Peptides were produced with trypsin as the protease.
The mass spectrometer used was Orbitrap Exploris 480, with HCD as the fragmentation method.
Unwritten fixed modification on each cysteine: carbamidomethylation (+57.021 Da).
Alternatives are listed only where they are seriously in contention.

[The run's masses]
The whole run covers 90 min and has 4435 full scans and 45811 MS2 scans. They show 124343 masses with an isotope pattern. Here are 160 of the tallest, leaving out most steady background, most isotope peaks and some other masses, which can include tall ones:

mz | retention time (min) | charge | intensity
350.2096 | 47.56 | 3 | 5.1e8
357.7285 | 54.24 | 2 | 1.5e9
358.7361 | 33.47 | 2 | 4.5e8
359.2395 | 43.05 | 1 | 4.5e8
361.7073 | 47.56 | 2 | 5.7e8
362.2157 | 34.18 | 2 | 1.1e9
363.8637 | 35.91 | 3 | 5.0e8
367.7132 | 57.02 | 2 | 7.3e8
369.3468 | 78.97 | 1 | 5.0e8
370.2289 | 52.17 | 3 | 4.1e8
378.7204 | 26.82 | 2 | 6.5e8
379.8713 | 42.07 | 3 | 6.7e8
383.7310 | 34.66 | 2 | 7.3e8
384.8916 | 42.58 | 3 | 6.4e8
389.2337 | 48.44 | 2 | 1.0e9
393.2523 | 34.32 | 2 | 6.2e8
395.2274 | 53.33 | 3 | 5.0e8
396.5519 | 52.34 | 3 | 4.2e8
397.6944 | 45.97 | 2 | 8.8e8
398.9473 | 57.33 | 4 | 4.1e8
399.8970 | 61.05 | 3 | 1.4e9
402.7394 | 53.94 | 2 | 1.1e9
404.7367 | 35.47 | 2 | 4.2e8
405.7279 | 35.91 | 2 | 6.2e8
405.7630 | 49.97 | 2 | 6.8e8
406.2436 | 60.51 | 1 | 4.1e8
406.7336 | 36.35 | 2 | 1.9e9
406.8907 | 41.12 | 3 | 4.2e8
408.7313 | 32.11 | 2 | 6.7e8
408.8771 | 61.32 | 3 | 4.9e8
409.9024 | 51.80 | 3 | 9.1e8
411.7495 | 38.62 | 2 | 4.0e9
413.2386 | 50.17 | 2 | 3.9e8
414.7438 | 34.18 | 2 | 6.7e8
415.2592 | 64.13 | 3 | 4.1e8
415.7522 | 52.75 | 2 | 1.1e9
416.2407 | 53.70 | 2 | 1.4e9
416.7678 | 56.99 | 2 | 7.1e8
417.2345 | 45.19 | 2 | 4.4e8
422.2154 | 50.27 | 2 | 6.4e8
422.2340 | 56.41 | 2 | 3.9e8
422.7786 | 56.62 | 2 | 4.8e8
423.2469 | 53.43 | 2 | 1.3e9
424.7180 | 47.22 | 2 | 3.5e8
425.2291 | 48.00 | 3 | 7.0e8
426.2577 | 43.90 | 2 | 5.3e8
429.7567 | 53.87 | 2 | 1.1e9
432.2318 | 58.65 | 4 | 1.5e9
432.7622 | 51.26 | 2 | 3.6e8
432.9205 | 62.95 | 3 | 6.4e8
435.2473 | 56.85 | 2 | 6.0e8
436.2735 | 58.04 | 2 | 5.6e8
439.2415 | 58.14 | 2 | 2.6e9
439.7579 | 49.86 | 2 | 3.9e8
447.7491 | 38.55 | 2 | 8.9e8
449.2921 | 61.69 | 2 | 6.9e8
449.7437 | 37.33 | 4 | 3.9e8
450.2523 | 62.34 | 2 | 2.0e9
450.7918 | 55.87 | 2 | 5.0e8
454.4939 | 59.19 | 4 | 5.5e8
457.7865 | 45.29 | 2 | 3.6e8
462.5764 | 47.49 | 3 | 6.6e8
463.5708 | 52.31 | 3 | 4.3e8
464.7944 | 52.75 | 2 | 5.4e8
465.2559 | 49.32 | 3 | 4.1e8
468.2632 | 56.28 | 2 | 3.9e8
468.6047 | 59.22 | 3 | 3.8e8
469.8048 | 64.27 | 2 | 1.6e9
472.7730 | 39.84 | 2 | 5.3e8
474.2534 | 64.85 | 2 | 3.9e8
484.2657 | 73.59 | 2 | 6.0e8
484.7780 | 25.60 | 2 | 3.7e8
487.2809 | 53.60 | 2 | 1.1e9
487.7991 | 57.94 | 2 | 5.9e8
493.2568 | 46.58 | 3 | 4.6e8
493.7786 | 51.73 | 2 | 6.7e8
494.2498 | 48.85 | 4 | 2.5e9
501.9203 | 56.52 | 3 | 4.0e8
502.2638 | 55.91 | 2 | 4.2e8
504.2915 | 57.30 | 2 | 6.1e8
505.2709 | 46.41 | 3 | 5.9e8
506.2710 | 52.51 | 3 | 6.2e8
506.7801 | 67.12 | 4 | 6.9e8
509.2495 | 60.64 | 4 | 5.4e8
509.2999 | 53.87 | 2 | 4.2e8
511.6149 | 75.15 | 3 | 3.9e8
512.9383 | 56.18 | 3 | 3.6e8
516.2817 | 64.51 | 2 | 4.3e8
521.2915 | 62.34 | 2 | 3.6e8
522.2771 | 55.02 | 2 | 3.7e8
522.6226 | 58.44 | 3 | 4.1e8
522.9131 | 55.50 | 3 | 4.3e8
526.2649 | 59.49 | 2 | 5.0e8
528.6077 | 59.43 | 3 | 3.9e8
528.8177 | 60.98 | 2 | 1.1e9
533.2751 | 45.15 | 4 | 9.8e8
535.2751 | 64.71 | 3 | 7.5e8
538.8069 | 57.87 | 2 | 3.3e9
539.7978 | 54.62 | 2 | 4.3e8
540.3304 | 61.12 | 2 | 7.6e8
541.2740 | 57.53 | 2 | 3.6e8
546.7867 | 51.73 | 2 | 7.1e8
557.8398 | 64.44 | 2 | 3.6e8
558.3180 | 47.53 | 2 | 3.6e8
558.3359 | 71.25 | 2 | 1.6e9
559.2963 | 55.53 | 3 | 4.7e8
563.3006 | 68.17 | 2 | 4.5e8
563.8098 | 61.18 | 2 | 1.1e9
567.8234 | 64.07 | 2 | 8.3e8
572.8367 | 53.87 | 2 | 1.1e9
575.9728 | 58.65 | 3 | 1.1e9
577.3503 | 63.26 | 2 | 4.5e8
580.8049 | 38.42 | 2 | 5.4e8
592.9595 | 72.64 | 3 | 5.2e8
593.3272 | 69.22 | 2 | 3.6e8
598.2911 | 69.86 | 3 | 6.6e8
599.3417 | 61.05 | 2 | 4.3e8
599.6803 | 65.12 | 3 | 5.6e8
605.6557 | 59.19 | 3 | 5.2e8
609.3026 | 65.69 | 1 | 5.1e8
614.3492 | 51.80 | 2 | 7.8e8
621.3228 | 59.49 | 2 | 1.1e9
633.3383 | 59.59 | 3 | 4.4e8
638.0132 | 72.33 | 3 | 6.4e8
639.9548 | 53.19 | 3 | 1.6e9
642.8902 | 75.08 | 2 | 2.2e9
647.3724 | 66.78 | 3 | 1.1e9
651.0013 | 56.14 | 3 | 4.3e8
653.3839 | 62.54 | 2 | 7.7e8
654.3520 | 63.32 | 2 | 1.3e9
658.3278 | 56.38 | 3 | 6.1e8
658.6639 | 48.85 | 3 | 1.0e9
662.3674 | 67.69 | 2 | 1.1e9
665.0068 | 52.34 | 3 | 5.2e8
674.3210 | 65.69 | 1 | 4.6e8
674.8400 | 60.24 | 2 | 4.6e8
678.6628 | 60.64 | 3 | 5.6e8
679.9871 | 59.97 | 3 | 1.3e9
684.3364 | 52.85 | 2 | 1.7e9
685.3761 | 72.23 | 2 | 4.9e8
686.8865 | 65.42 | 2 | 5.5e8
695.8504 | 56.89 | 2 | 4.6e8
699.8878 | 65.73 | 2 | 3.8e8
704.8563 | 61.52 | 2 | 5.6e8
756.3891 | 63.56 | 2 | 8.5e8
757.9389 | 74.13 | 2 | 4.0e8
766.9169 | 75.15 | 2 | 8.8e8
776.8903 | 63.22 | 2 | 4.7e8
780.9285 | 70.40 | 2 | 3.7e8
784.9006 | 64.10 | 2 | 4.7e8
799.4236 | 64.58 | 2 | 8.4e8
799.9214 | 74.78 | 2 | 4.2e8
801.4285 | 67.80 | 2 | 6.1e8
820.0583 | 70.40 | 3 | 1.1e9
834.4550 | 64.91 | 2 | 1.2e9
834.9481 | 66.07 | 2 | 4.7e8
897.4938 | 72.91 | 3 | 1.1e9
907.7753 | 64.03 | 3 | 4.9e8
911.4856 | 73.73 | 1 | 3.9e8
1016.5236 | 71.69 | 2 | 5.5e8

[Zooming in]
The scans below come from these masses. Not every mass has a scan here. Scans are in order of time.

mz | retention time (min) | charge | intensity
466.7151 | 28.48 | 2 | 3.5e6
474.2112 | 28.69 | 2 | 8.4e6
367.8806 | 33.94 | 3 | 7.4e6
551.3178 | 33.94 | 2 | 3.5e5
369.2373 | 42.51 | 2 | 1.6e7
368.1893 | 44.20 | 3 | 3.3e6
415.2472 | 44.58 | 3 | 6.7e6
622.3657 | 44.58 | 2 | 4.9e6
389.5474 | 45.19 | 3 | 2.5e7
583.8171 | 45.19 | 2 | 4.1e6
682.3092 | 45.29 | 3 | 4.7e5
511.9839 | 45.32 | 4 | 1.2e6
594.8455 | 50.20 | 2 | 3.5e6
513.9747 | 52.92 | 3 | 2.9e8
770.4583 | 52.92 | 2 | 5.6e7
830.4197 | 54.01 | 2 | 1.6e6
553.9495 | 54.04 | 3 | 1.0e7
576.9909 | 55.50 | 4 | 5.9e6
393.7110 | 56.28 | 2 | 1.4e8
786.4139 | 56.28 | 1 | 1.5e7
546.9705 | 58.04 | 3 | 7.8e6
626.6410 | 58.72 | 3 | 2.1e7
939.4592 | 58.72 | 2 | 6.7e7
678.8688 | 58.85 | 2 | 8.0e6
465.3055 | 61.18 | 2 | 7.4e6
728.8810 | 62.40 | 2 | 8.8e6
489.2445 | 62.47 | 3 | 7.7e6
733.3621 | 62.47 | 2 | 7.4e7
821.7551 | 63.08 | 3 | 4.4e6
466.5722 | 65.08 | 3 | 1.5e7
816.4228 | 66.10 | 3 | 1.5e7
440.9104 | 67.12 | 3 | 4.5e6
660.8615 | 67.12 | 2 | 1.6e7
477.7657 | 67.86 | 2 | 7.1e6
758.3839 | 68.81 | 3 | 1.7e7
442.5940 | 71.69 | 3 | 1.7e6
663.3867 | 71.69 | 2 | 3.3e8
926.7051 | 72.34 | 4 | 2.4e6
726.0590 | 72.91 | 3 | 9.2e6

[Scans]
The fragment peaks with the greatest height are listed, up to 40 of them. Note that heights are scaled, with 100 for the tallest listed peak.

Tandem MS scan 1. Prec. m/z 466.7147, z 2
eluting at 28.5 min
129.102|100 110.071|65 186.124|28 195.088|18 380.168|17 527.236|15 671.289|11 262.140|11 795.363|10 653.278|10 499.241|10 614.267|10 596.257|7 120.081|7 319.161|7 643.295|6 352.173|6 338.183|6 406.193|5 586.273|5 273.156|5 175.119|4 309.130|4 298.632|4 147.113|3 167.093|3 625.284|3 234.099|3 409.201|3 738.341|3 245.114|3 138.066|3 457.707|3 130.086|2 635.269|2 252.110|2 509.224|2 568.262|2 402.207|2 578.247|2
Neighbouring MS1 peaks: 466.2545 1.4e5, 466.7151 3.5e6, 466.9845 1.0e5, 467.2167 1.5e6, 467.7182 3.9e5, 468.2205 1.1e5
Fragment annotation: 110.071 (Imm-H), 120.081 (Imm-F), 167.093 (a2+), 186.124 (int. GK), 195.088 (b2+), 234.099 (b3-H2O+), 245.114 (y2-NH3+), 252.110 (b3+), 262.140 (y2+), 273.156 (int. SGK), 298.632 (b7-H2O++), 309.130 (b4+), 319.161 (y3+), 352.173 (a5+), 380.168 (b5+), 406.193 (y4+), 457.707 (parent-H2O++), 499.241 (a6+), 509.224 (b6-H2O+), 527.236 (b6+), 586.273 (a7+), 596.257 (b7-H2O+), 614.267 (b7+), 643.295 (a8+), 653.278 (b8-H2O+), 671.289 (b8+), 738.341 (y8+), 795.363 (y9+)
Sequence: HGGGAFSGKD
Chance of being right: 99%
Close rivals: -

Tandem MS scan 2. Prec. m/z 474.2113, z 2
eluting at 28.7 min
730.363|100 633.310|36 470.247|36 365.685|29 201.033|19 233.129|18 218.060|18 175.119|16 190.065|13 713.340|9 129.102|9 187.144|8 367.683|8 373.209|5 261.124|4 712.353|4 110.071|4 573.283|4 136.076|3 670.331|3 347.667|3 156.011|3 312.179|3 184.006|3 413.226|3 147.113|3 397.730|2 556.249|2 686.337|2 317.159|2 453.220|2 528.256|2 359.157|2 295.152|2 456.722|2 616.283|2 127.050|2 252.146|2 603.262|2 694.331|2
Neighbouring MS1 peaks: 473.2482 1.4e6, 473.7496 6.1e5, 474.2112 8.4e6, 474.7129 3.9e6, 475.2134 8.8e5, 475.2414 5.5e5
Fragment annotation: 110.071 (Imm-H), 136.076 (Imm-Y), 175.119 (y1+), 190.065 (a2+), 218.060 (b2+), 233.129 (int. PY-CO), 261.124 (int. PY), 295.152 (y2-NH3+), 312.179 (y2+), 317.159 (y5++), 365.685 (y6++), 413.226 (y3+), 453.220 (y4-NH3+), 470.247 (y4+), 556.249 (int. PYGTH), 616.283 (y5-NH3+), 633.310 (y5+), 712.353 (y6-H2O+), 713.340 (y6-NH3+), 730.363 (y6+)
Sequence: GCPYGTHR
Chance of being right: 95%
Close rivals: -

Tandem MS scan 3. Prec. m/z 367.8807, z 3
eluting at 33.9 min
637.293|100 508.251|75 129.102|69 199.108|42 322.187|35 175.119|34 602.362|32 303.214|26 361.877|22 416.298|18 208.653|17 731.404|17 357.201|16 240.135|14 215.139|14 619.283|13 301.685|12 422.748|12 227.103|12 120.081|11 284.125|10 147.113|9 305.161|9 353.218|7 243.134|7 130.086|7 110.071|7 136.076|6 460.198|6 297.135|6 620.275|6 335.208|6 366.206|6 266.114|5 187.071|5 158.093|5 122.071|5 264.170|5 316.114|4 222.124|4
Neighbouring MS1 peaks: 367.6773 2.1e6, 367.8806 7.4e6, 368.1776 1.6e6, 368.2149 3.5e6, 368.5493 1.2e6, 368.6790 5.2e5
Fragment annotation: 158.093 (y1-NH3+), 175.119 (y1+), 208.653 (y3++), 240.135 (b2-H2O+), 264.170 (y4-H2O++), 301.685 (y5++), 303.214 (y2+), 316.114 (int. EGE), 353.218 (b3-H2O+), 357.201 (y6-H2O++), 361.877 (parent-H2O+++), 366.206 (y6++), 416.298 (y3+), 422.748 (y7++), 602.362 (y5+), 731.404 (y6+)
Sequence: EKLEGEIKR
Chance of being right: 99%
Close rivals: -

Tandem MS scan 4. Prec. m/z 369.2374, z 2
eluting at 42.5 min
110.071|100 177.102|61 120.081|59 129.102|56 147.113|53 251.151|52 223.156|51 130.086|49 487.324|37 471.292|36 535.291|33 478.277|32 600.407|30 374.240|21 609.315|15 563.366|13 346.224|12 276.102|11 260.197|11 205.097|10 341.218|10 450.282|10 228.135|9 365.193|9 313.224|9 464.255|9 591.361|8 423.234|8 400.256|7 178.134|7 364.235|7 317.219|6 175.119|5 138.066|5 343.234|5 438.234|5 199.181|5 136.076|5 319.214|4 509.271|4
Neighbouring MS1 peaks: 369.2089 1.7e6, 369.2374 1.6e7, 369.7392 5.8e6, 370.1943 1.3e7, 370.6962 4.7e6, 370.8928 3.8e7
Fragment annotation: 110.071 (Imm-H), 129.102 (y1-H2O+), 130.086 (y1-NH3+), 147.113 (y1+), 223.156 (a2+), 228.135 (int. IGG), 251.151 (b2+), 260.197 (y2+), 317.219 (y3+), 341.218 (int. LIGG), 346.224 (b3-H2O+), 364.235 (b3+), 374.240 (y4+), 450.282 (a5+), 478.277 (b5+), 487.324 (y5+), 563.366 (a6+), 591.361 (b6+), 600.407 (y6+)
Sequence: HLIGGLK
Chance of being right: 99%
Close rivals: -

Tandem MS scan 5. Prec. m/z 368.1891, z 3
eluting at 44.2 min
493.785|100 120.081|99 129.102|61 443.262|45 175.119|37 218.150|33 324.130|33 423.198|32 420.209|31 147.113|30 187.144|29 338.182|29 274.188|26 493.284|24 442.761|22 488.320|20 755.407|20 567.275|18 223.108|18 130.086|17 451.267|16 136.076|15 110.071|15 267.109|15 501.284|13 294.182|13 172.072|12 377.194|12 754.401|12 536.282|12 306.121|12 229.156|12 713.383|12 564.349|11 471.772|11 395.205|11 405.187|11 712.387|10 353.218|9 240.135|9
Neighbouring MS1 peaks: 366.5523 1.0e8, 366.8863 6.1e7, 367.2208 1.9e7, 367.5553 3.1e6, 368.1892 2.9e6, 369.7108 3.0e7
Fragment annotation: 110.071 (Imm-H), 120.081 (Imm-F), 129.102 (y1-H2O+), 130.086 (y1-NH3+), 147.113 (y1+), 218.150 (y2+), 267.109 (b2+), 306.121 (b3-H2O+), 324.130 (b3+), 395.205 (a4+), 405.187 (b4-H2O+), 420.209 (y4+), 423.198 (b4+), 536.282 (b5+), 567.275 (y5+)
Sequence: EHGVIFSDAK
Chance of being right: 99%
Close rivals: -

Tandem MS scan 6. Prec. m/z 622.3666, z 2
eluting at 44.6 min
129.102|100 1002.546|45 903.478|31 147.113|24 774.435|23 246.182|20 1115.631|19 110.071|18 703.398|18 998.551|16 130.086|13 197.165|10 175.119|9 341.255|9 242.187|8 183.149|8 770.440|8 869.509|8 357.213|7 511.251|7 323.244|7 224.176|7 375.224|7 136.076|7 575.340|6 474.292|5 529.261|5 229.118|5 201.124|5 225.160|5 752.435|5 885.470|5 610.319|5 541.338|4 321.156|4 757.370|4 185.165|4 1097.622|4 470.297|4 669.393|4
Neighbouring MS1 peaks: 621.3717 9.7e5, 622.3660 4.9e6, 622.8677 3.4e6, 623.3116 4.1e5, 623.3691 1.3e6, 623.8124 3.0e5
Fragment annotation: 129.102 (y1-H2O+), 130.086 (y1-NH3+), 147.113 (y1+), 201.124 (int. TV), 224.176 (b2-H2O+), 225.160 (b2-NH3+), 229.118 (int. VE), 242.187 (b2+), 246.182 (y2+), 323.244 (b3-H2O+), 341.255 (b3+), 357.213 (y3-H2O+), 375.224 (y3+), 470.297 (b4+), 474.292 (y4+), 541.338 (b5+), 575.340 (y5+), 669.393 (b7+), 703.398 (y7+), 752.435 (b8-H2O+), 770.440 (b8+), 774.435 (y8+), 869.509 (b9+), 885.470 (y9-H2O+), 903.478 (y9+), 998.551 (b10+), 1002.546 (y10+), 1097.622 (b11+), 1115.631 (y11+)
Sequence: KLVEAGATVEVK
Chance of being right: 99%
Close rivals: -

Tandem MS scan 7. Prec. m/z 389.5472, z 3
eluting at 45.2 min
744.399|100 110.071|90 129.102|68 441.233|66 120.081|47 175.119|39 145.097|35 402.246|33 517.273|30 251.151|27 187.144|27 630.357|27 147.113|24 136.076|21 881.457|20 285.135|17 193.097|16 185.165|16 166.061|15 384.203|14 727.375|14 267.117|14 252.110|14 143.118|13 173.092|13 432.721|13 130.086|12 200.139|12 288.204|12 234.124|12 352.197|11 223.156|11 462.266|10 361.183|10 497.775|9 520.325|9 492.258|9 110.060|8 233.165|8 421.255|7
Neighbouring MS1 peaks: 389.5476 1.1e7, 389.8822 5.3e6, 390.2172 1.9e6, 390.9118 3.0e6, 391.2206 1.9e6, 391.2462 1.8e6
Fragment annotation: 110.071 (Imm-H), 145.097 (a2+), 173.092 (b2+), 175.119 (y1+), 223.156 (int. LH-CO), 251.151 (int. LH), 252.110 (int. HN), 288.204 (y2+), 352.197 (int. TLH), 402.246 (y3+), 432.721 (y7-NH3++), 441.233 (y7++), 497.775 (y8++), 517.273 (y4+), 630.357 (y5+), 727.375 (y6-NH3+), 744.399 (y6+), 881.457 (y7+)
Sequence: ATLHNLDNIR
Chance of being right: 99%
Close rivals: -

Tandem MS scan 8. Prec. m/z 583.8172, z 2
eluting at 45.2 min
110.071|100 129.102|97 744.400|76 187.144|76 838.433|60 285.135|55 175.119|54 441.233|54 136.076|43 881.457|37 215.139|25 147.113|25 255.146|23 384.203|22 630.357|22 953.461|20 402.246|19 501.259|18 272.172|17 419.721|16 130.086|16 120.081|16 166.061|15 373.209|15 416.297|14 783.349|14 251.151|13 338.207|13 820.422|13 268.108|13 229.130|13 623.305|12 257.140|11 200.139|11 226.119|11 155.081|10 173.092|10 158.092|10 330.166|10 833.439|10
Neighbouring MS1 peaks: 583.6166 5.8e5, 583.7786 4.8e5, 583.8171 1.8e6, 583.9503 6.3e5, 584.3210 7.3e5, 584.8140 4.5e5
Same neutral mass as scan 7, in a different charge state and at about the same time. The peaks in common include scan 7's b2+, y1+, y3+, y5+, y6+, y7+ and y7++.
Fragment annotation: 110.071 (Imm-H), 155.081 (b2-H2O+), 158.092 (y1-NH3+), 173.092 (b2+), 175.119 (y1+), 402.246 (y3+), 441.233 (y7++), 630.357 (y5+), 744.400 (y6+), 881.457 (y7+)
Sequence: ATLHNLDNIR
Chance of being right: 99%
Close rivals: -

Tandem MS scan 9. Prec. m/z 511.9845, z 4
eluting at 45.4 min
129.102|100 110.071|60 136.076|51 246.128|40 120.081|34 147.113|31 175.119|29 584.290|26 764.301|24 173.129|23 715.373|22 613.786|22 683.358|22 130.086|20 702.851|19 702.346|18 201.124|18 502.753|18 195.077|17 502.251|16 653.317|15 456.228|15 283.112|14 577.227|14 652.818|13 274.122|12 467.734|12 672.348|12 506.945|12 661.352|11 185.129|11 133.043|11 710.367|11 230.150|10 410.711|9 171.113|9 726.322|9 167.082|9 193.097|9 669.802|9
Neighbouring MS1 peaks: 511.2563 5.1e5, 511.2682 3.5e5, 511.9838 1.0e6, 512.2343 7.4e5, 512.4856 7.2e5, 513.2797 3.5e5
Fragment annotation: 110.071 (Imm-H), 133.043 (a1+), 136.076 (Imm-Y), 175.119 (y1+), 246.128 (a2+), 274.122 (b2+), 410.711 (y7++), 456.228 (y4+), 467.734 (y8++), 577.227 (b5+), 584.290 (y5+), 613.786 (y10++), 669.802 (y11-NH3++), 683.358 (y6+)
Sequence: CISTDLEYENHVQGHSR
Chance of being right: 99%
Close rivals: -

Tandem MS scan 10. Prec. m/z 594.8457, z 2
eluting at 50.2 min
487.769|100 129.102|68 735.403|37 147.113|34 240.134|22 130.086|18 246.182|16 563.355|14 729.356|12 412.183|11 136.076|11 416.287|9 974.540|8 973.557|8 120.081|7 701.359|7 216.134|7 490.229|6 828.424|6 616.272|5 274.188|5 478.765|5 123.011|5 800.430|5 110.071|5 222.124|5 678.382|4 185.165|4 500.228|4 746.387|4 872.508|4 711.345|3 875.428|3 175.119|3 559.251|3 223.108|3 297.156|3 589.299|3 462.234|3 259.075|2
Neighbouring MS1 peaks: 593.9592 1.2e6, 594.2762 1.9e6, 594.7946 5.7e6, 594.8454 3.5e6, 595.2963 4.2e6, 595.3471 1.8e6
Fragment annotation: 129.102 (y1-H2O+), 130.086 (y1-NH3+), 147.113 (y1+), 216.134 (b2+), 246.182 (y2+), 478.765 (y9-NH3++), 872.508 (y8+), 973.557 (y9+)
Sequence: SKTAEILEAVK
Chance of being right: 90%
Close rivals: -

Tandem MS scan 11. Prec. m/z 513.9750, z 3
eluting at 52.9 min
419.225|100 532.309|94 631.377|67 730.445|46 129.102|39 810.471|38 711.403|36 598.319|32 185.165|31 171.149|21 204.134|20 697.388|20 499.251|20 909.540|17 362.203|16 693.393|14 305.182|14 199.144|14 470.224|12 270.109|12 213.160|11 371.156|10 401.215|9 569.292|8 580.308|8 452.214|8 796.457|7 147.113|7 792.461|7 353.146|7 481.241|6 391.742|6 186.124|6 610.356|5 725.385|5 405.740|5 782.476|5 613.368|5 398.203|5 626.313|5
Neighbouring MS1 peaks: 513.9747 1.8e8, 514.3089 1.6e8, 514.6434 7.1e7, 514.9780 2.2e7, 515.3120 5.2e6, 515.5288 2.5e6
Fragment annotation: 129.102 (y1-H2O+), 147.113 (y1+), 171.149 (int. VV-CO), 185.165 (a2+), 186.124 (y2-H2O+), 199.144 (int. VV), 204.134 (y2+), 213.160 (b2+), 270.109 (int. PGD), 305.182 (y3+), 362.203 (y4+), 371.156 (int. PGDT), 398.203 (int. KPGD), 401.215 (y5-H2O+), 405.740 (b8++), 419.225 (y5+), 470.224 (int. PGDTV), 532.309 (y6+), 569.292 (int. PGDTVV), 610.356 (b6+), 613.368 (y7-H2O+), 631.377 (y7+), 693.393 (b7-H2O+), 711.403 (b7+), 730.445 (y8+), 782.476 (a8+), 792.461 (b8-H2O+), 810.471 (b8+), 909.540 (b9+)
Sequence: LVKPGDTVVVIGGTGK
Chance of being right: 99%
Close rivals: -

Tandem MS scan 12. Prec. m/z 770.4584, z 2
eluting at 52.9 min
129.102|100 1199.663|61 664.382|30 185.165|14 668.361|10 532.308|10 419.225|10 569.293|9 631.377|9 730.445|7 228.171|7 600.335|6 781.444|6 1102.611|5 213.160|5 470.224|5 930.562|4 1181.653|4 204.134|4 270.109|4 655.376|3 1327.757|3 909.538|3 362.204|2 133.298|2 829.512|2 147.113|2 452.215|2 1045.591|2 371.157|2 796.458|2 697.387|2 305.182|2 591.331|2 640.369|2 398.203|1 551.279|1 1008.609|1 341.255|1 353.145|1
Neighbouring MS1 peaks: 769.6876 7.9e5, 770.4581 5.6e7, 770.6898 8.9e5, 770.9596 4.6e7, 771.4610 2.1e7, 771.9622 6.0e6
The same neutral mass as scan 11, at another charge and at about the same time. Shared peaks include scan 11's y1+, y2+, y3+, y4+, y5+, y6+, y7+ and y8+.
Fragment annotation: 129.102 (y1-H2O+), 147.113 (y1+), 185.165 (a2+), 204.134 (y2+), 213.160 (b2+), 228.171 (int. VK), 270.109 (int. PGD), 305.182 (y3+), 341.255 (b3+), 362.204 (y4+), 371.157 (int. PGDT), 398.203 (int. KPGD), 419.225 (y5+), 470.224 (int. PGDTV), 532.308 (y6+), 569.293 (int. PGDTVV), 591.331 (y13-H2O++), 600.335 (y13++), 631.377 (y7+), 655.376 (y14-H2O++), 664.382 (y14++), 730.445 (y8+), 829.512 (y9+), 909.538 (b9+), 930.562 (y10+), 1008.609 (b10+), 1045.591 (y11+), 1102.611 (y12+), 1181.653 (y13-H2O+), 1199.663 (y13+), 1327.757 (y14+)
Sequence: LVKPGDTVVVIGGTGK
Chance of being right: 99%
Close rivals: -

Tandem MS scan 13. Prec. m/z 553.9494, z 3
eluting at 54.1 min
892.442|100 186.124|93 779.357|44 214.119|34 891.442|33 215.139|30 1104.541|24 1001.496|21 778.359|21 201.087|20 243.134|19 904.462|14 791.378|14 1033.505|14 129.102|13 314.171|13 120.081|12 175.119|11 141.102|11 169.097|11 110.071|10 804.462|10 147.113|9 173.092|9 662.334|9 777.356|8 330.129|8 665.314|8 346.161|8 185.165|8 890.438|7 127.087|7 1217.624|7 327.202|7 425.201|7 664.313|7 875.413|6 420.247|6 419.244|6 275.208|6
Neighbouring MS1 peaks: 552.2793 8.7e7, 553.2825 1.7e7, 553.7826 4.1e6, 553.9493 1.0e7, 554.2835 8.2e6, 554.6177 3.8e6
Fragment annotation: 129.102 (y1-H2O+), 147.113 (y1+), 215.139 (a2+), 243.134 (b2+), 275.208 (y2+), 314.171 (b3+), 330.129 (int. EAE), 425.201 (b4-H2O+), 662.334 (y5+), 791.378 (y6+), 904.462 (y7+), 1033.505 (y8+), 1104.541 (y9+), 1217.624 (y10+)
Sequence: IEAEIAELEEEEKK
Chance of being right: 99%
Close rivals: -

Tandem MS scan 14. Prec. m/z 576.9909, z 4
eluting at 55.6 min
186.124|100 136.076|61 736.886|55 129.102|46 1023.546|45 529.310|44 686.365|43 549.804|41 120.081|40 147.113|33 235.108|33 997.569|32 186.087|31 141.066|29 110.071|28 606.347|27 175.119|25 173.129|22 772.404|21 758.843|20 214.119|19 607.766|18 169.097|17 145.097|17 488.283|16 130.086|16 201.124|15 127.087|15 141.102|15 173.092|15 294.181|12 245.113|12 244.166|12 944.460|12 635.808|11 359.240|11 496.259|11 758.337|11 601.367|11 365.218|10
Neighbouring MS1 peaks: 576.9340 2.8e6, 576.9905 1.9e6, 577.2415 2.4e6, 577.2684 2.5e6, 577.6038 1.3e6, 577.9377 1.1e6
Fragment annotation: nothing assigned
Sequence: not identified

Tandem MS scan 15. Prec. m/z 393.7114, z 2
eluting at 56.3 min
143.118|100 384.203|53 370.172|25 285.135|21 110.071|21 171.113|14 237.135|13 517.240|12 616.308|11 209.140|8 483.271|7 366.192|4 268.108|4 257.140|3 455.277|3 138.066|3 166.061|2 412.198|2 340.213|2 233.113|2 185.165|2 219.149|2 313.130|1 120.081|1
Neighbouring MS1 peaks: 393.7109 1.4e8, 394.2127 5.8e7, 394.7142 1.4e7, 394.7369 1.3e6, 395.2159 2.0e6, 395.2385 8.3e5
Fragment annotation: 110.071 (Imm-H), 120.081 (Imm-F), 143.118 (a2+), 171.113 (b2+), 209.140 (int. HV-CO), 233.113 (y2+), 237.135 (int. HV), 257.140 (int. FH-CO), 285.135 (int. FH), 370.172 (y3+), 384.203 (int. VFH), 483.271 (int. VFHV), 517.240 (y4+), 616.308 (y5+)
Sequence: GIVFHVD
Chance of being right: 98%
Close rivals: -

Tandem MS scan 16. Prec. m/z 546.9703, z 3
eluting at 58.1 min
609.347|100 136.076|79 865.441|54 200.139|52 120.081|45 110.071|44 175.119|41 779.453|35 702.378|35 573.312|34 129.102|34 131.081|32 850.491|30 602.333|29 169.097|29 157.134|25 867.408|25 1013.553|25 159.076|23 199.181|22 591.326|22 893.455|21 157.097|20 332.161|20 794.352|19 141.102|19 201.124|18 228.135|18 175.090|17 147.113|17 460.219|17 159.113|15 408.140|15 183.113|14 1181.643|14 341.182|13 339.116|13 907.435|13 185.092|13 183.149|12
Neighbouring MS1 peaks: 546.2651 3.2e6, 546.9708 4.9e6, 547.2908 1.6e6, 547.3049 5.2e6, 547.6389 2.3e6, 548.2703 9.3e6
Fragment annotation: 110.071 (Imm-H), 131.081 (a2+), 136.076 (Imm-Y), 141.102 (int. PA-CO), 159.076 (b2+), 169.097 (int. PA), 175.119 (y1+), 183.113 (int. IS-H2O), 201.124 (int. IS), 332.161 (int. PAY), 341.182 (b4-H2O+), 460.219 (int. PAYAG), 591.326 (y11++), 609.347 (y5+), 779.453 (y7+), 850.491 (y8+), 1013.553 (y9+), 1181.643 (y11+)
Sequence: SAISVPAYAGIPVTHR
Chance of being right: 90%
Close rivals: -

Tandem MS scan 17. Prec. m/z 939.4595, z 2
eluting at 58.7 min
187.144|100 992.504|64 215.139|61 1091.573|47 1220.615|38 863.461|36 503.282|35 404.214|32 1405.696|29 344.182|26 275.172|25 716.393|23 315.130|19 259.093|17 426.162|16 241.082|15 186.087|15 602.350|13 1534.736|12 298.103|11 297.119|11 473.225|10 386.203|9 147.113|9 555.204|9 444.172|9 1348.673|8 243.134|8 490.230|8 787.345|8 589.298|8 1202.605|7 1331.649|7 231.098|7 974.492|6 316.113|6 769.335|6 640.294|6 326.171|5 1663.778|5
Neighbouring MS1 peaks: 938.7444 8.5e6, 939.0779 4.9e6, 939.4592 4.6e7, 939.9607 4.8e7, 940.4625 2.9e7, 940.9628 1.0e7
Fragment annotation: 147.113 (y1+), 186.087 (int. GQ), 187.144 (a2+), 215.139 (b2+), 231.098 (int. EE-CO), 241.082 (int. EE-H2O), 243.134 (int. LE), 259.093 (int. EE), 275.172 (y3+), 297.119 (int. EGQ-H2O), 298.103 (int. EEG-H2O), 315.130 (int. EGQ), 316.113 (int. EEG), 326.171 (b3-H2O+), 344.182 (b3+), 386.203 (y4-H2O+), 404.214 (y4+), 444.172 (int. EEGQ), 473.225 (b4+), 490.230 (int. VEFN), 503.282 (y5+), 602.350 (y6+), 640.294 (b6-H2O+), 716.393 (y7+), 769.335 (b7-H2O+), 787.345 (b7+), 863.461 (y8+), 974.492 (y9-H2O+), 992.504 (y9+), 1091.573 (y10+), 1202.605 (y11-H2O+), 1220.615 (y11+), 1331.649 (y12-NH3+), 1348.673 (y12+), 1405.696 (y13+), 1534.736 (y14+), 1663.778 (y15+)
Sequence: TLEEGQEVEFNVVEGAK
Chance of being right: 99%
Close rivals: -

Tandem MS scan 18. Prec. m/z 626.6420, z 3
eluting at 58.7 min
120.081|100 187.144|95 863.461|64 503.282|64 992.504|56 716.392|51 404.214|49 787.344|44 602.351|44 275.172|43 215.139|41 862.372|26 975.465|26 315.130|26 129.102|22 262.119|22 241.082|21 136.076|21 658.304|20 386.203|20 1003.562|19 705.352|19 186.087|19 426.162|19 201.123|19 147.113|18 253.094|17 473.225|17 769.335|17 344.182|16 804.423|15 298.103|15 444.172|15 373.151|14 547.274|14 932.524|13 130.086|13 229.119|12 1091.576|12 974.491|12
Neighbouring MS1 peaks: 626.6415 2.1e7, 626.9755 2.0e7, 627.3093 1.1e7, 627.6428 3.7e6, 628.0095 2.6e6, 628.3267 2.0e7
Same neutral mass as scan 17, at another charge and at about the same time. Recurring here: that scan's y3+, y4+, y5+, y6+, y7+, y8+, y9+ and y10+.
Fragment annotation: 120.081 (Imm-F), 129.102 (y1-H2O+), 130.086 (y1-NH3+), 147.113 (y1+), 186.087 (int. GQ), 187.144 (a2+), 201.123 (y2-NH3+), 215.139 (b2+), 229.119 (int. EV), 262.119 (int. FN), 275.172 (y3+), 315.130 (int. EGQ), 344.182 (b3+), 386.203 (y4-H2O+), 404.214 (y4+), 444.172 (int. EEGQ), 473.225 (b4+), 503.282 (y5+), 602.351 (y6+), 658.304 (b6+), 716.392 (y7+), 769.335 (b7-H2O+), 787.344 (b7+), 863.461 (y8+), 974.491 (y9-H2O+), 992.504 (y9+), 1091.576 (y10+)
Sequence: TLEEGQEVEFNVVEGAK
Chance of being right: 99%
Close rivals: -

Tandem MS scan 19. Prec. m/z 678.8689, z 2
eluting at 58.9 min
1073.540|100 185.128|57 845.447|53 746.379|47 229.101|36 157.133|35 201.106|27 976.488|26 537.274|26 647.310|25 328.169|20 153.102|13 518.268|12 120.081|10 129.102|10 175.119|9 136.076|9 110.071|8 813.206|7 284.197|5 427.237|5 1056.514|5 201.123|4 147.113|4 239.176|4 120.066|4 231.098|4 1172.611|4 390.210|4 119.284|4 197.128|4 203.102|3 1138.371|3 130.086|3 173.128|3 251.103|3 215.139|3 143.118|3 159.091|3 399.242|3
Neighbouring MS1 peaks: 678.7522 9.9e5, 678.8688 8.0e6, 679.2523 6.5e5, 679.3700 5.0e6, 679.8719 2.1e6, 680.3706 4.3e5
Fragment annotation: 157.133 (a2+), 175.119 (y1+), 185.128 (b2+), 197.128 (int. VP), 201.106 (int. PM-CO), 229.101 (int. PM), 284.197 (b3+), 328.169 (int. VPM), 390.210 (y3+), 427.237 (int. VPMV), 518.268 (y4+), 537.274 (y9++), 647.310 (y5+), 746.379 (y6+), 845.447 (y7+), 976.488 (y8+), 1056.514 (y9-NH3+), 1073.540 (y9+), 1172.611 (y10+)
Sequence: ALVPMVVEQTNR
Chance of being right: 99%
Close rivals: -

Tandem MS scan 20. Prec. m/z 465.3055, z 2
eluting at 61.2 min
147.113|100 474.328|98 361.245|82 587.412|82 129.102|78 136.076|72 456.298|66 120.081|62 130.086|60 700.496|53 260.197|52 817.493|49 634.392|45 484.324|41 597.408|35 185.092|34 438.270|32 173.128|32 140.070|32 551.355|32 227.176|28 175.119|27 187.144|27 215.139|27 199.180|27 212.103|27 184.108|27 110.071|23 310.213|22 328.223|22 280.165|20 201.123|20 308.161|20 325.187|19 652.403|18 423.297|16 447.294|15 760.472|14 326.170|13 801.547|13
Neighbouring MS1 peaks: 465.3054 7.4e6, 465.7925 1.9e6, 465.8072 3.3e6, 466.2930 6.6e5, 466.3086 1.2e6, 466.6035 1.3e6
Fragment annotation: 129.102 (y1-H2O+), 130.086 (y1-NH3+), 147.113 (y1+), 187.144 (int. TL-CO), 199.180 (int. LL-CO), 212.103 (b2-H2O+), 215.139 (int. TL), 227.176 (int. LL), 260.197 (y2+), 310.213 (int. TLL-H2O), 325.187 (b3-H2O+), 326.170 (b3-NH3+), 328.223 (int. TLL), 361.245 (y3+), 438.270 (b4-H2O+), 456.298 (parent-H2O++), 474.328 (y4+), 551.355 (b5-H2O+), 587.412 (y5+), 652.403 (b6-H2O+), 700.496 (y6+), 801.547 (y7+)
Sequence: QTLLLTLK
Chance of being right: 99%
Close rivals: -
Further peaks fit a co-eluting peptide: IGYLVIPR (2+), giving 175.119 (y1+), 484.324 (y4+), 597.408 (y5+), 760.472 (y6+), 817.493 (y7+)

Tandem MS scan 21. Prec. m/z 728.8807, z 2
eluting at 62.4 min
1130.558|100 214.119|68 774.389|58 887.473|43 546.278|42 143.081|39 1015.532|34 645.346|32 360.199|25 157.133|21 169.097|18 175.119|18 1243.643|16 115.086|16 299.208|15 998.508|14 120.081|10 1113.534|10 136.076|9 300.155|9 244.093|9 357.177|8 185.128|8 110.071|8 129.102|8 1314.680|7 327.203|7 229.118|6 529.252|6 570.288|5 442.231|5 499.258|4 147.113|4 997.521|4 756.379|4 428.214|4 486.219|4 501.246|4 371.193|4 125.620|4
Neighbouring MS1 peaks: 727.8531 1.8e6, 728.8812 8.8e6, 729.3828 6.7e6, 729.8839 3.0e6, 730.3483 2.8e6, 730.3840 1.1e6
Fragment annotation: 115.086 (a2+), 143.081 (b2+), 157.133 (int. AI-CO), 175.119 (y1+), 185.128 (int. AI), 214.119 (b3+), 229.118 (int. ID), 244.093 (int. DQ), 299.208 (a4+), 300.155 (int. AID), 327.203 (b4+), 357.177 (int. IDQ), 360.199 (y3+), 371.193 (int. QLE), 428.214 (int. AIDQ), 442.231 (b5+), 486.219 (int. DQLE), 529.252 (y4-NH3+), 546.278 (y4+), 570.288 (b6+), 645.346 (y5+), 756.379 (y6-H2O+), 774.389 (y6+), 887.473 (y7+), 997.521 (y8-H2O+), 998.508 (y8-NH3+), 1015.532 (y8+), 1113.534 (y9-NH3+), 1130.558 (y9+), 1243.643 (y10+), 1314.680 (y11+)
Sequence: AAAIDQLEVWGQR
Chance of being right: 99%
Close rivals: -

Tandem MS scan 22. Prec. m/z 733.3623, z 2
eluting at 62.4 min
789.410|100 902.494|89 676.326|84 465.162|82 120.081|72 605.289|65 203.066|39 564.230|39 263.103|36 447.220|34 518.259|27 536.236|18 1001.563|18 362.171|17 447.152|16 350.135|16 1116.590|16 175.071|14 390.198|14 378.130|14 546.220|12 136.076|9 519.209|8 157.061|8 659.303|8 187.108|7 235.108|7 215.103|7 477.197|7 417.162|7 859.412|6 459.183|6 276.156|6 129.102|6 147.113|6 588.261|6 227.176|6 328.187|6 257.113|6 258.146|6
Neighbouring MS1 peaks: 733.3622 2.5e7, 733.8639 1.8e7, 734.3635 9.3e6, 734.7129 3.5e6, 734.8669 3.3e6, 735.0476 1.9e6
Fragment annotation: 120.081 (Imm-F), 129.102 (y1-H2O+), 147.113 (y1+), 175.071 (a2+), 187.108 (int. DV-CO), 203.066 (b2+), 215.103 (int. DV), 227.176 (int. IL), 235.108 (int. DF-CO), 258.146 (y2-H2O+), 263.103 (int. DF), 276.156 (y2+), 328.187 (int. DVI), 350.135 (b3+), 362.171 (int. FDV), 378.130 (int. DFD), 390.198 (y3+), 447.152 (b4-H2O+), 447.220 (y4+), 465.162 (b4+), 477.197 (int. DFDV), 518.259 (y5+), 536.236 (a5+), 546.220 (b5-H2O+), 564.230 (b5+), 588.261 (y6-NH3+), 605.289 (y6+), 659.303 (b6-H2O+), 676.326 (y7+), 789.410 (y8+), 902.494 (y9+), 1001.563 (y10+), 1116.590 (y11+)
Sequence: SDFDVILASAGNEK
Chance of being right: 99%
Close rivals: -

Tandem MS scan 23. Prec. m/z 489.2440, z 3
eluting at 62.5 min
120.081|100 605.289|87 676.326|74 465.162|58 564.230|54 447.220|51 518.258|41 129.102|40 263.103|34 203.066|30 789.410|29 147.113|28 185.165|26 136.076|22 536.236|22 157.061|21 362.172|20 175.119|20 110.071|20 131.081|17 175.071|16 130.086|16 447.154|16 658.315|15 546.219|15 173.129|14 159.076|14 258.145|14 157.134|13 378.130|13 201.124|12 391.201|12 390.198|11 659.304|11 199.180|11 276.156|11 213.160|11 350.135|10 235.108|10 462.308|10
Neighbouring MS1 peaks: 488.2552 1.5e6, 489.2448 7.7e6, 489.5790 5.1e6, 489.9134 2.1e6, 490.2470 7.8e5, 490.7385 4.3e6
The same neutral mass as scan 22, in a different charge state and at about the same time. Recurring here: scan 22's y1+, y2+, y3+, y4+, y5+, y6+, y7+ and y8+.
Fragment annotation: 120.081 (Imm-F), 129.102 (y1-H2O+), 130.086 (y1-NH3+), 131.081 (int. AS-CO), 147.113 (y1+), 159.076 (int. AS), 175.071 (a2+), 185.165 (int. VI-CO), 203.066 (b2+), 213.160 (int. VI), 235.108 (int. DF-CO), 258.145 (y2-H2O+), 263.103 (int. DF), 276.156 (y2+), 350.135 (b3+), 362.172 (int. FDV), 378.130 (int. DFD), 390.198 (y3+), 447.154 (b4-H2O+), 447.220 (y4+), 465.162 (b4+), 518.258 (y5+), 536.236 (a5+), 546.219 (b5-H2O+), 564.230 (b5+), 605.289 (y6+), 658.315 (y7-H2O+), 659.304 (b6-H2O+), 676.326 (y7+), 789.410 (y8+)
Sequence: SDFDVILASAGNEK
Chance of being right: 99%
Close rivals: -

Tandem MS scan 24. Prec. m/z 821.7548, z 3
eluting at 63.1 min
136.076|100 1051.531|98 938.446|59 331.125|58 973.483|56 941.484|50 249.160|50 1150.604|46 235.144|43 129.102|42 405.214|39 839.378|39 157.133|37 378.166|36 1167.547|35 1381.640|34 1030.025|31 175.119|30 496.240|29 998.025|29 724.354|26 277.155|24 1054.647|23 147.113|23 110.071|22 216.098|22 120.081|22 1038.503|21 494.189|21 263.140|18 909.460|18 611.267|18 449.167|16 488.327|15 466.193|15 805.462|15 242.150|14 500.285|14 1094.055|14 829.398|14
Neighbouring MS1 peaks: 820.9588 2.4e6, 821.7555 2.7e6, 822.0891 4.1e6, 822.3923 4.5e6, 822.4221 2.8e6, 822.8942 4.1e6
Fragment annotation: 136.076 (Imm-Y), 175.119 (y1+), 249.160 (a2+), 277.155 (b2+), 405.214 (b3+), 500.285 (b4-H2O+), 941.484 (y17-CH4SO++), 973.483 (y17++), 998.025 (y18-CH4SO++), 1030.025 (y18++), 1094.055 (y19++), 1150.604 (y20++)
Sequence: YLQIGCSVM(ox)TPNPNRLDLLSR
Chance of being right: 90%
Close rivals: -
Further peaks fit a co-eluting peptide: TNDYVIVDIDGYEK (2+), giving 147.113 (y1+), 216.098 (b2+), 331.125 (b3+), 494.189 (b4+), 496.240 (y4+), 611.267 (y5+), 724.354 (y6+), 839.378 (y7+), 938.446 (y8+), 1051.531 (y9+)

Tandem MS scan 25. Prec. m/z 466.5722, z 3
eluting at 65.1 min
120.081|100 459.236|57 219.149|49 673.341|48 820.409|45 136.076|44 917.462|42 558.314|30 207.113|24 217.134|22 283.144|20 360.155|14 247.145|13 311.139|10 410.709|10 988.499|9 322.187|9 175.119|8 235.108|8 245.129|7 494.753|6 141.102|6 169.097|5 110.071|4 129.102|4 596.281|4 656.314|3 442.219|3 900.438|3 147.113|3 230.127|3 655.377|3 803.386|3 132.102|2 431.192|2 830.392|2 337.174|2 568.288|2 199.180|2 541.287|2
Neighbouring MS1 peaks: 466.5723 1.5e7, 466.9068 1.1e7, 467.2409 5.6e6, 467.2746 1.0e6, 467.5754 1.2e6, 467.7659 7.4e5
Fragment annotation: 110.071 (Imm-H), 120.081 (Imm-F), 136.076 (Imm-Y), 141.102 (int. AP-CO), 169.097 (int. AP), 175.119 (y1+), 207.113 (int. YA-CO), 217.134 (int. PF-CO), 219.149 (a2+), 230.127 (y3++), 235.108 (int. YA), 245.129 (int. PF), 247.145 (b2+), 283.144 (int. FY-CO), 311.139 (int. FY), 322.187 (y2+), 337.174 (y5++), 360.155 (int. PFD), 410.709 (y6++), 431.192 (int. APFD), 442.219 (y3-NH3+), 459.236 (y7++), 494.753 (y8++), 541.287 (y4-NH3+), 558.314 (y4+), 596.281 (int. PFDVH), 656.314 (y5-NH3+), 673.341 (y5+), 803.386 (y6-NH3+), 820.409 (y6+), 900.438 (y7-NH3+), 917.462 (y7+), 988.499 (y8+)
Sequence: VFYAPFDVHFR
Chance of being right: 99%
Close rivals: -

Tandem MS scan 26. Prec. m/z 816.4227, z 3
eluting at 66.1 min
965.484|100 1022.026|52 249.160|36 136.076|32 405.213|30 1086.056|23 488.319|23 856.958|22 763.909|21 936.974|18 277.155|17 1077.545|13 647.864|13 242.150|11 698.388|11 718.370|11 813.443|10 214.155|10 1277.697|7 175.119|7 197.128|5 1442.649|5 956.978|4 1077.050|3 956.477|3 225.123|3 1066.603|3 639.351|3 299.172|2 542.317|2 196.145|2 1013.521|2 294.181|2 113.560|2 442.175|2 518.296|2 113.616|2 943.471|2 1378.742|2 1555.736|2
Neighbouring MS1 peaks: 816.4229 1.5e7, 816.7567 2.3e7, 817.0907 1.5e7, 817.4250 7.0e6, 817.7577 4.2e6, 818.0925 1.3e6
Compared with scan 24, the neutral mass is about 16.00 Da lighter. Recurring here: scan 24's b2+, b3+ and y1+. Moved by the same mass, divided by the ion's charge: scan 24's y17++ to 965.484, y18++ to 1022.026, y19++ to 1086.056.
Fragment annotation: 136.076 (Imm-Y), 175.119 (y1+), 214.155 (int. LQ-CO), 242.150 (int. LQ), 249.160 (a2+), 277.155 (b2+), 299.172 (int. QIG), 405.213 (b3+), 488.319 (y4+), 518.296 (b4+), 542.317 (y9++), 639.351 (y11-NH3++), 647.864 (y11++), 698.388 (y12++), 763.909 (y13++), 813.443 (y14++), 856.958 (y15++), 936.974 (y16++), 956.477 (y17-H2O++), 956.978 (y17-NH3++), 965.484 (y17++), 1013.521 (y18-NH3++), 1022.026 (y18++), 1066.603 (y9-NH3+), 1077.050 (y19-H2O++), 1077.545 (y19-NH3++), 1086.056 (y19++), 1277.697 (y11-NH3+), 1378.742 (y12-NH3+)
Sequence: YLQIGCSVMTPNPNRLDLLSR
Chance of being right: 99%
Close rivals: -

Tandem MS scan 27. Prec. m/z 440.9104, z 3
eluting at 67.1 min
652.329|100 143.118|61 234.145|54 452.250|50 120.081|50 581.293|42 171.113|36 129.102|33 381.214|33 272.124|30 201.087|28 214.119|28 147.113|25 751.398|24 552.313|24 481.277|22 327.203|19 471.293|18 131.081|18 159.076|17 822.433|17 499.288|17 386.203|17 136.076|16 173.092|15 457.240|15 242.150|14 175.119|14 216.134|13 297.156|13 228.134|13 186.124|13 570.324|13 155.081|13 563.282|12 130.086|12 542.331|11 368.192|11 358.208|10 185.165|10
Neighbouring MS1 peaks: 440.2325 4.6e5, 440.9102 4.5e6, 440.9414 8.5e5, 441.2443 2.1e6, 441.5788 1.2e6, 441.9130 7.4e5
Fragment annotation: 120.081 (Imm-F), 129.102 (y1-H2O+), 130.086 (y1-NH3+), 131.081 (a2+), 143.118 (int. GI-CO), 147.113 (y1+), 159.076 (b2+), 171.113 (int. GI), 173.092 (int. AE-CO), 201.087 (int. AE), 216.134 (y2-H2O+), 228.134 (int. GIG), 234.145 (y2+), 242.150 (int. GLA), 272.124 (int. AEA), 358.208 (a5+), 368.192 (b5-H2O+), 381.214 (y3+), 386.203 (b5+), 452.250 (y4+), 471.293 (a6+), 481.277 (b6-H2O+), 499.288 (b6+), 542.331 (a7+), 552.313 (b7-H2O+), 563.282 (y5-H2O+), 570.324 (b7+), 581.293 (y5+), 652.329 (y6+), 751.398 (y7+), 822.433 (y8+)
Sequence: ASGIGLAVAEAFSK
Chance of being right: 99%
Close rivals: -

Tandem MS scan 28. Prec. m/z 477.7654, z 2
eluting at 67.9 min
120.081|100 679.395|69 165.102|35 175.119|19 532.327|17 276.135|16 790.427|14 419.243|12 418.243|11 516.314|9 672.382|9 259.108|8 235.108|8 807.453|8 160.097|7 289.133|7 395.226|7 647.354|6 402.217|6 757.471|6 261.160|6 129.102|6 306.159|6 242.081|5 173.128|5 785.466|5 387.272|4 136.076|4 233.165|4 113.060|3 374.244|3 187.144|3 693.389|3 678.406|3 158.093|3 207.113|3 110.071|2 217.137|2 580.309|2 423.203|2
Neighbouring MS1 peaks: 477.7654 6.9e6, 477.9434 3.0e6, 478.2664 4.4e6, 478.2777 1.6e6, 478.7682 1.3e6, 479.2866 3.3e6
Fragment annotation: 120.081 (Imm-F), 158.093 (y1-NH3+), 175.119 (y1+), 233.165 (int. FI-CO), 259.108 (b2-NH3+), 261.160 (int. FI), 276.135 (b2+), 289.133 (y2-NH3+), 306.159 (y2+), 374.244 (int. FIL), 402.217 (y3-NH3+), 419.243 (y3+), 423.203 (b3+), 532.327 (y4+), 679.395 (y5+), 790.427 (y6-NH3+), 807.453 (y6+)
Sequence: FQFILMR
Chance of being right: 99%
Close rivals: -
Further peaks fit a co-eluting peptide: TIRPFGLMELVR (3+), giving 387.272 (y3+), 516.314 (y4+), 647.354 (y5+), 672.382 (b6+), 785.466 (b7+)

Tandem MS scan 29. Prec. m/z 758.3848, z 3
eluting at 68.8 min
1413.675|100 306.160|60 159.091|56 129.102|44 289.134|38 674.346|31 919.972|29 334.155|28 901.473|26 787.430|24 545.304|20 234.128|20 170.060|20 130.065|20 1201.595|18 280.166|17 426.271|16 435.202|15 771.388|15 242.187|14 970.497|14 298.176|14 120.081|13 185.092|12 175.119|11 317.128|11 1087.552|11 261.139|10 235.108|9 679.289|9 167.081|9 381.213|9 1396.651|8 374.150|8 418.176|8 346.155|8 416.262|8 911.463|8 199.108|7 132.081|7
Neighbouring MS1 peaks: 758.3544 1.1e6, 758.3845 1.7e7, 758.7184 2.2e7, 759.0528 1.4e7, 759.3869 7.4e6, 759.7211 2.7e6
Fragment annotation: 120.081 (Imm-F), 159.091 (Imm-W), 167.081 (int. PS-H2O), 175.119 (y1+), 185.092 (int. PS), 199.108 (int. TP), 242.187 (int. LK), 280.166 (int. PSL-H2O), 298.176 (int. PSL), 306.160 (a2+), 334.155 (b2+), 416.262 (y3+), 426.271 (int. PSLK), 435.202 (b3+), 545.304 (y4+), 674.346 (y5+), 771.388 (y12++), 787.430 (y6+), 901.473 (y7+), 911.463 (y15-NH3++), 919.972 (y15++), 970.497 (y16++), 1087.552 (y8+), 1201.595 (y9+), 1396.651 (y11-NH3+), 1413.675 (y11+)
Sequence: WFTPSLKPDNWNLEEQLR
Chance of being right: 99%
Close rivals: -

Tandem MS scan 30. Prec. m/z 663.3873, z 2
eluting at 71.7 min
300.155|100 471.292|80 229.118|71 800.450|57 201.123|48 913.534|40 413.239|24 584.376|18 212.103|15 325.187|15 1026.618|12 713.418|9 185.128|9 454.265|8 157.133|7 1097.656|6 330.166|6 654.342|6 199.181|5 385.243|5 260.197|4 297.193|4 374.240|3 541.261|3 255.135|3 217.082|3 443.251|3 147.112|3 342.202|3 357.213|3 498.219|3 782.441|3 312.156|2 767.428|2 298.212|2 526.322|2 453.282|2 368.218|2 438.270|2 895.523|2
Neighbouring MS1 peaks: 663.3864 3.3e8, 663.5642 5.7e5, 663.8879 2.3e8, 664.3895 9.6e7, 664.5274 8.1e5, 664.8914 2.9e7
Fragment annotation: 147.112 (y1+), 157.133 (int. LA-CO), 185.128 (int. LA), 201.123 (a2+), 212.103 (int. PN), 217.082 (int. SE), 229.118 (b2+), 260.197 (y2+), 298.212 (int. LAL), 300.155 (b3+), 312.156 (int. ISE-H2O), 325.187 (int. LPN), 330.166 (int. ISE), 357.213 (y6++), 374.240 (y3+), 385.243 (a4+), 413.239 (b4+), 438.270 (int. LPNI), 443.251 (int. LISE), 453.282 (y4-H2O+), 454.265 (y4-NH3+), 471.292 (y4+), 526.322 (b5+), 584.376 (y5+), 713.418 (y6+), 782.441 (y7-H2O+), 800.450 (y7+), 895.523 (y8-H2O+), 913.534 (y8+), 1026.618 (y9+), 1097.656 (y10+)
Sequence: DLALISELPNIK
Chance of being right: 99%
Close rivals: -

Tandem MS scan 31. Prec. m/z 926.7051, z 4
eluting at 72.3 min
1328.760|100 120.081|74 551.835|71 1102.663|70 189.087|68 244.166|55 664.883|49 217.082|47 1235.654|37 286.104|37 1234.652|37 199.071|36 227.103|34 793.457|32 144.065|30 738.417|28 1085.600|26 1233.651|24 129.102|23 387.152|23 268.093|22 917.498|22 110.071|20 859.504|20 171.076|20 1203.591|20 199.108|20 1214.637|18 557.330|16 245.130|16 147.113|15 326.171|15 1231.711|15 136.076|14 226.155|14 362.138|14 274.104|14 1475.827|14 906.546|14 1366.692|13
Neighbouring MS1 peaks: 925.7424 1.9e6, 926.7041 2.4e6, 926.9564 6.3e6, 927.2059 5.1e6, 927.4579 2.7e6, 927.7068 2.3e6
Fragment annotation: 110.071 (Imm-H), 120.081 (Imm-F), 129.102 (y1-H2O+), 147.113 (y1+), 189.087 (a2+), 199.071 (b2-H2O+), 199.108 (int. PE-CO), 217.082 (b2+), 226.155 (y2-H2O+), 227.103 (int. PE), 244.166 (y2+), 245.130 (int. FP), 274.104 (int. TGD), 286.104 (b3-H2O+), 326.171 (int. EPV), 362.138 (int. ETM), 387.152 (b4-H2O+), 551.835 (y10++), 557.330 (y5+), 664.883 (y12++), 738.417 (y13++), 793.457 (y7+), 906.546 (y8+), 1102.663 (y10+), 1231.711 (y11+), 1328.760 (y12+), 1475.827 (y13+)
Sequence: DTSTGDTLSDDAHPIVLETMEFPEPVIHVAIEPK
Chance of being right: 90%
Close rivals: -

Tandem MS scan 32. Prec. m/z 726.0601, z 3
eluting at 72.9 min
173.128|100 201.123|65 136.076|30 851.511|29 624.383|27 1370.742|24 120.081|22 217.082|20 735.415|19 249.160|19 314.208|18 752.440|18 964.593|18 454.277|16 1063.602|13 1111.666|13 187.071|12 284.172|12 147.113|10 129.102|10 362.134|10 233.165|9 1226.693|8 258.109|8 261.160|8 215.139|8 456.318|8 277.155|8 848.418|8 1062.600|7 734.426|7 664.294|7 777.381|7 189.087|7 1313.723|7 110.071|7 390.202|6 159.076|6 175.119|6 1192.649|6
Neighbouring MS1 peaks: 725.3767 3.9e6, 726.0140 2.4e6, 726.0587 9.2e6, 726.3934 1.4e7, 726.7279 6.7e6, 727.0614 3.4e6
Fragment annotation: 110.071 (Imm-H), 120.081 (Imm-F), 129.102 (y1-H2O+), 136.076 (Imm-Y), 147.113 (y1+), 173.128 (a2+), 189.087 (int. SE-CO), 201.123 (b2+), 217.082 (int. SE), 233.165 (int. FL-CO), 249.160 (int. LY-CO), 261.160 (int. FL), 277.155 (int. LY), 284.172 (y2+), 314.208 (b3+), 454.277 (y4+), 624.383 (y6+), 735.415 (y7-NH3+), 752.440 (y7+), 851.511 (y8+), 964.593 (y9+), 1111.666 (y10+), 1226.693 (y11+), 1313.723 (y12+), 1370.742 (y13+)
Sequence: SILYSELGSDFLVQGLGLHK
Chance of being right: 99%
Close rivals: -

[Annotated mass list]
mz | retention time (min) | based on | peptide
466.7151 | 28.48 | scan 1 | HGGGAFSGKD
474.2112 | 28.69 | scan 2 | GCPYGTHR
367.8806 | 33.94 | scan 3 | EKLEGEIKR
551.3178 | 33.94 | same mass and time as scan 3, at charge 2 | EKLEGEIKR
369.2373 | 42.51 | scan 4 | HLIGGLK
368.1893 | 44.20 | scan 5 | EHGVIFSDAK
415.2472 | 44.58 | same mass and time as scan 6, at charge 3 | KLVEAGATVEVK
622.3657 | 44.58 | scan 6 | KLVEAGATVEVK
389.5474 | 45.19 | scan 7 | ATLHNLDNIR
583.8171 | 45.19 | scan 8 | ATLHNLDNIR
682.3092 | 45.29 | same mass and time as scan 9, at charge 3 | CISTDLEYENHVQGHSR
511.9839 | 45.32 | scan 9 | CISTDLEYENHVQGHSR
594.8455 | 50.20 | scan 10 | SKTAEILEAVK
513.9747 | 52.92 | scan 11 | LVKPGDTVVVIGGTGK
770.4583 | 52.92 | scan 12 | LVKPGDTVVVIGGTGK
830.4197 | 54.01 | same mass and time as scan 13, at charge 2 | IEAEIAELEEEEKK
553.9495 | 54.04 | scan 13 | IEAEIAELEEEEKK
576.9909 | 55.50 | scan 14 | unlabelled
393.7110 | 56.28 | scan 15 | GIVFHVD
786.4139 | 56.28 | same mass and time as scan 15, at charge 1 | GIVFHVD
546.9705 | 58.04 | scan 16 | SAISVPAYAGIPVTHR
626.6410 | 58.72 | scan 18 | TLEEGQEVEFNVVEGAK
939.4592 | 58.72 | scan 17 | TLEEGQEVEFNVVEGAK
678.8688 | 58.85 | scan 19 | ALVPMVVEQTNR
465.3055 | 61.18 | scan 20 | QTLLLTLK
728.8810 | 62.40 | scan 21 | AAAIDQLEVWGQR
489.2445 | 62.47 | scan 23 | SDFDVILASAGNEK
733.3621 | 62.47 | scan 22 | SDFDVILASAGNEK
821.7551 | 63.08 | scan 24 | YLQIGCSVM(ox)TPNPNRLDLLSR
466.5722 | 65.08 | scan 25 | VFYAPFDVHFR
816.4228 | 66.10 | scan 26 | YLQIGCSVMTPNPNRLDLLSR
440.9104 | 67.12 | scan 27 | ASGIGLAVAEAFSK
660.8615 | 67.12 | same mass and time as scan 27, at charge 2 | ASGIGLAVAEAFSK
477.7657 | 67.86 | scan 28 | FQFILMR
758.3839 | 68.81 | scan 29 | WFTPSLKPDNWNLEEQLR
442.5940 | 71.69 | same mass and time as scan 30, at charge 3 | DLALISELPNIK
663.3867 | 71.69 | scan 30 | DLALISELPNIK
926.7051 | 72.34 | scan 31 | DTSTGDTLSDDAHPIVLETMEFPEPVIHVAIEPK
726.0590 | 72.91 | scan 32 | SILYSELGSDFLVQGLGLHK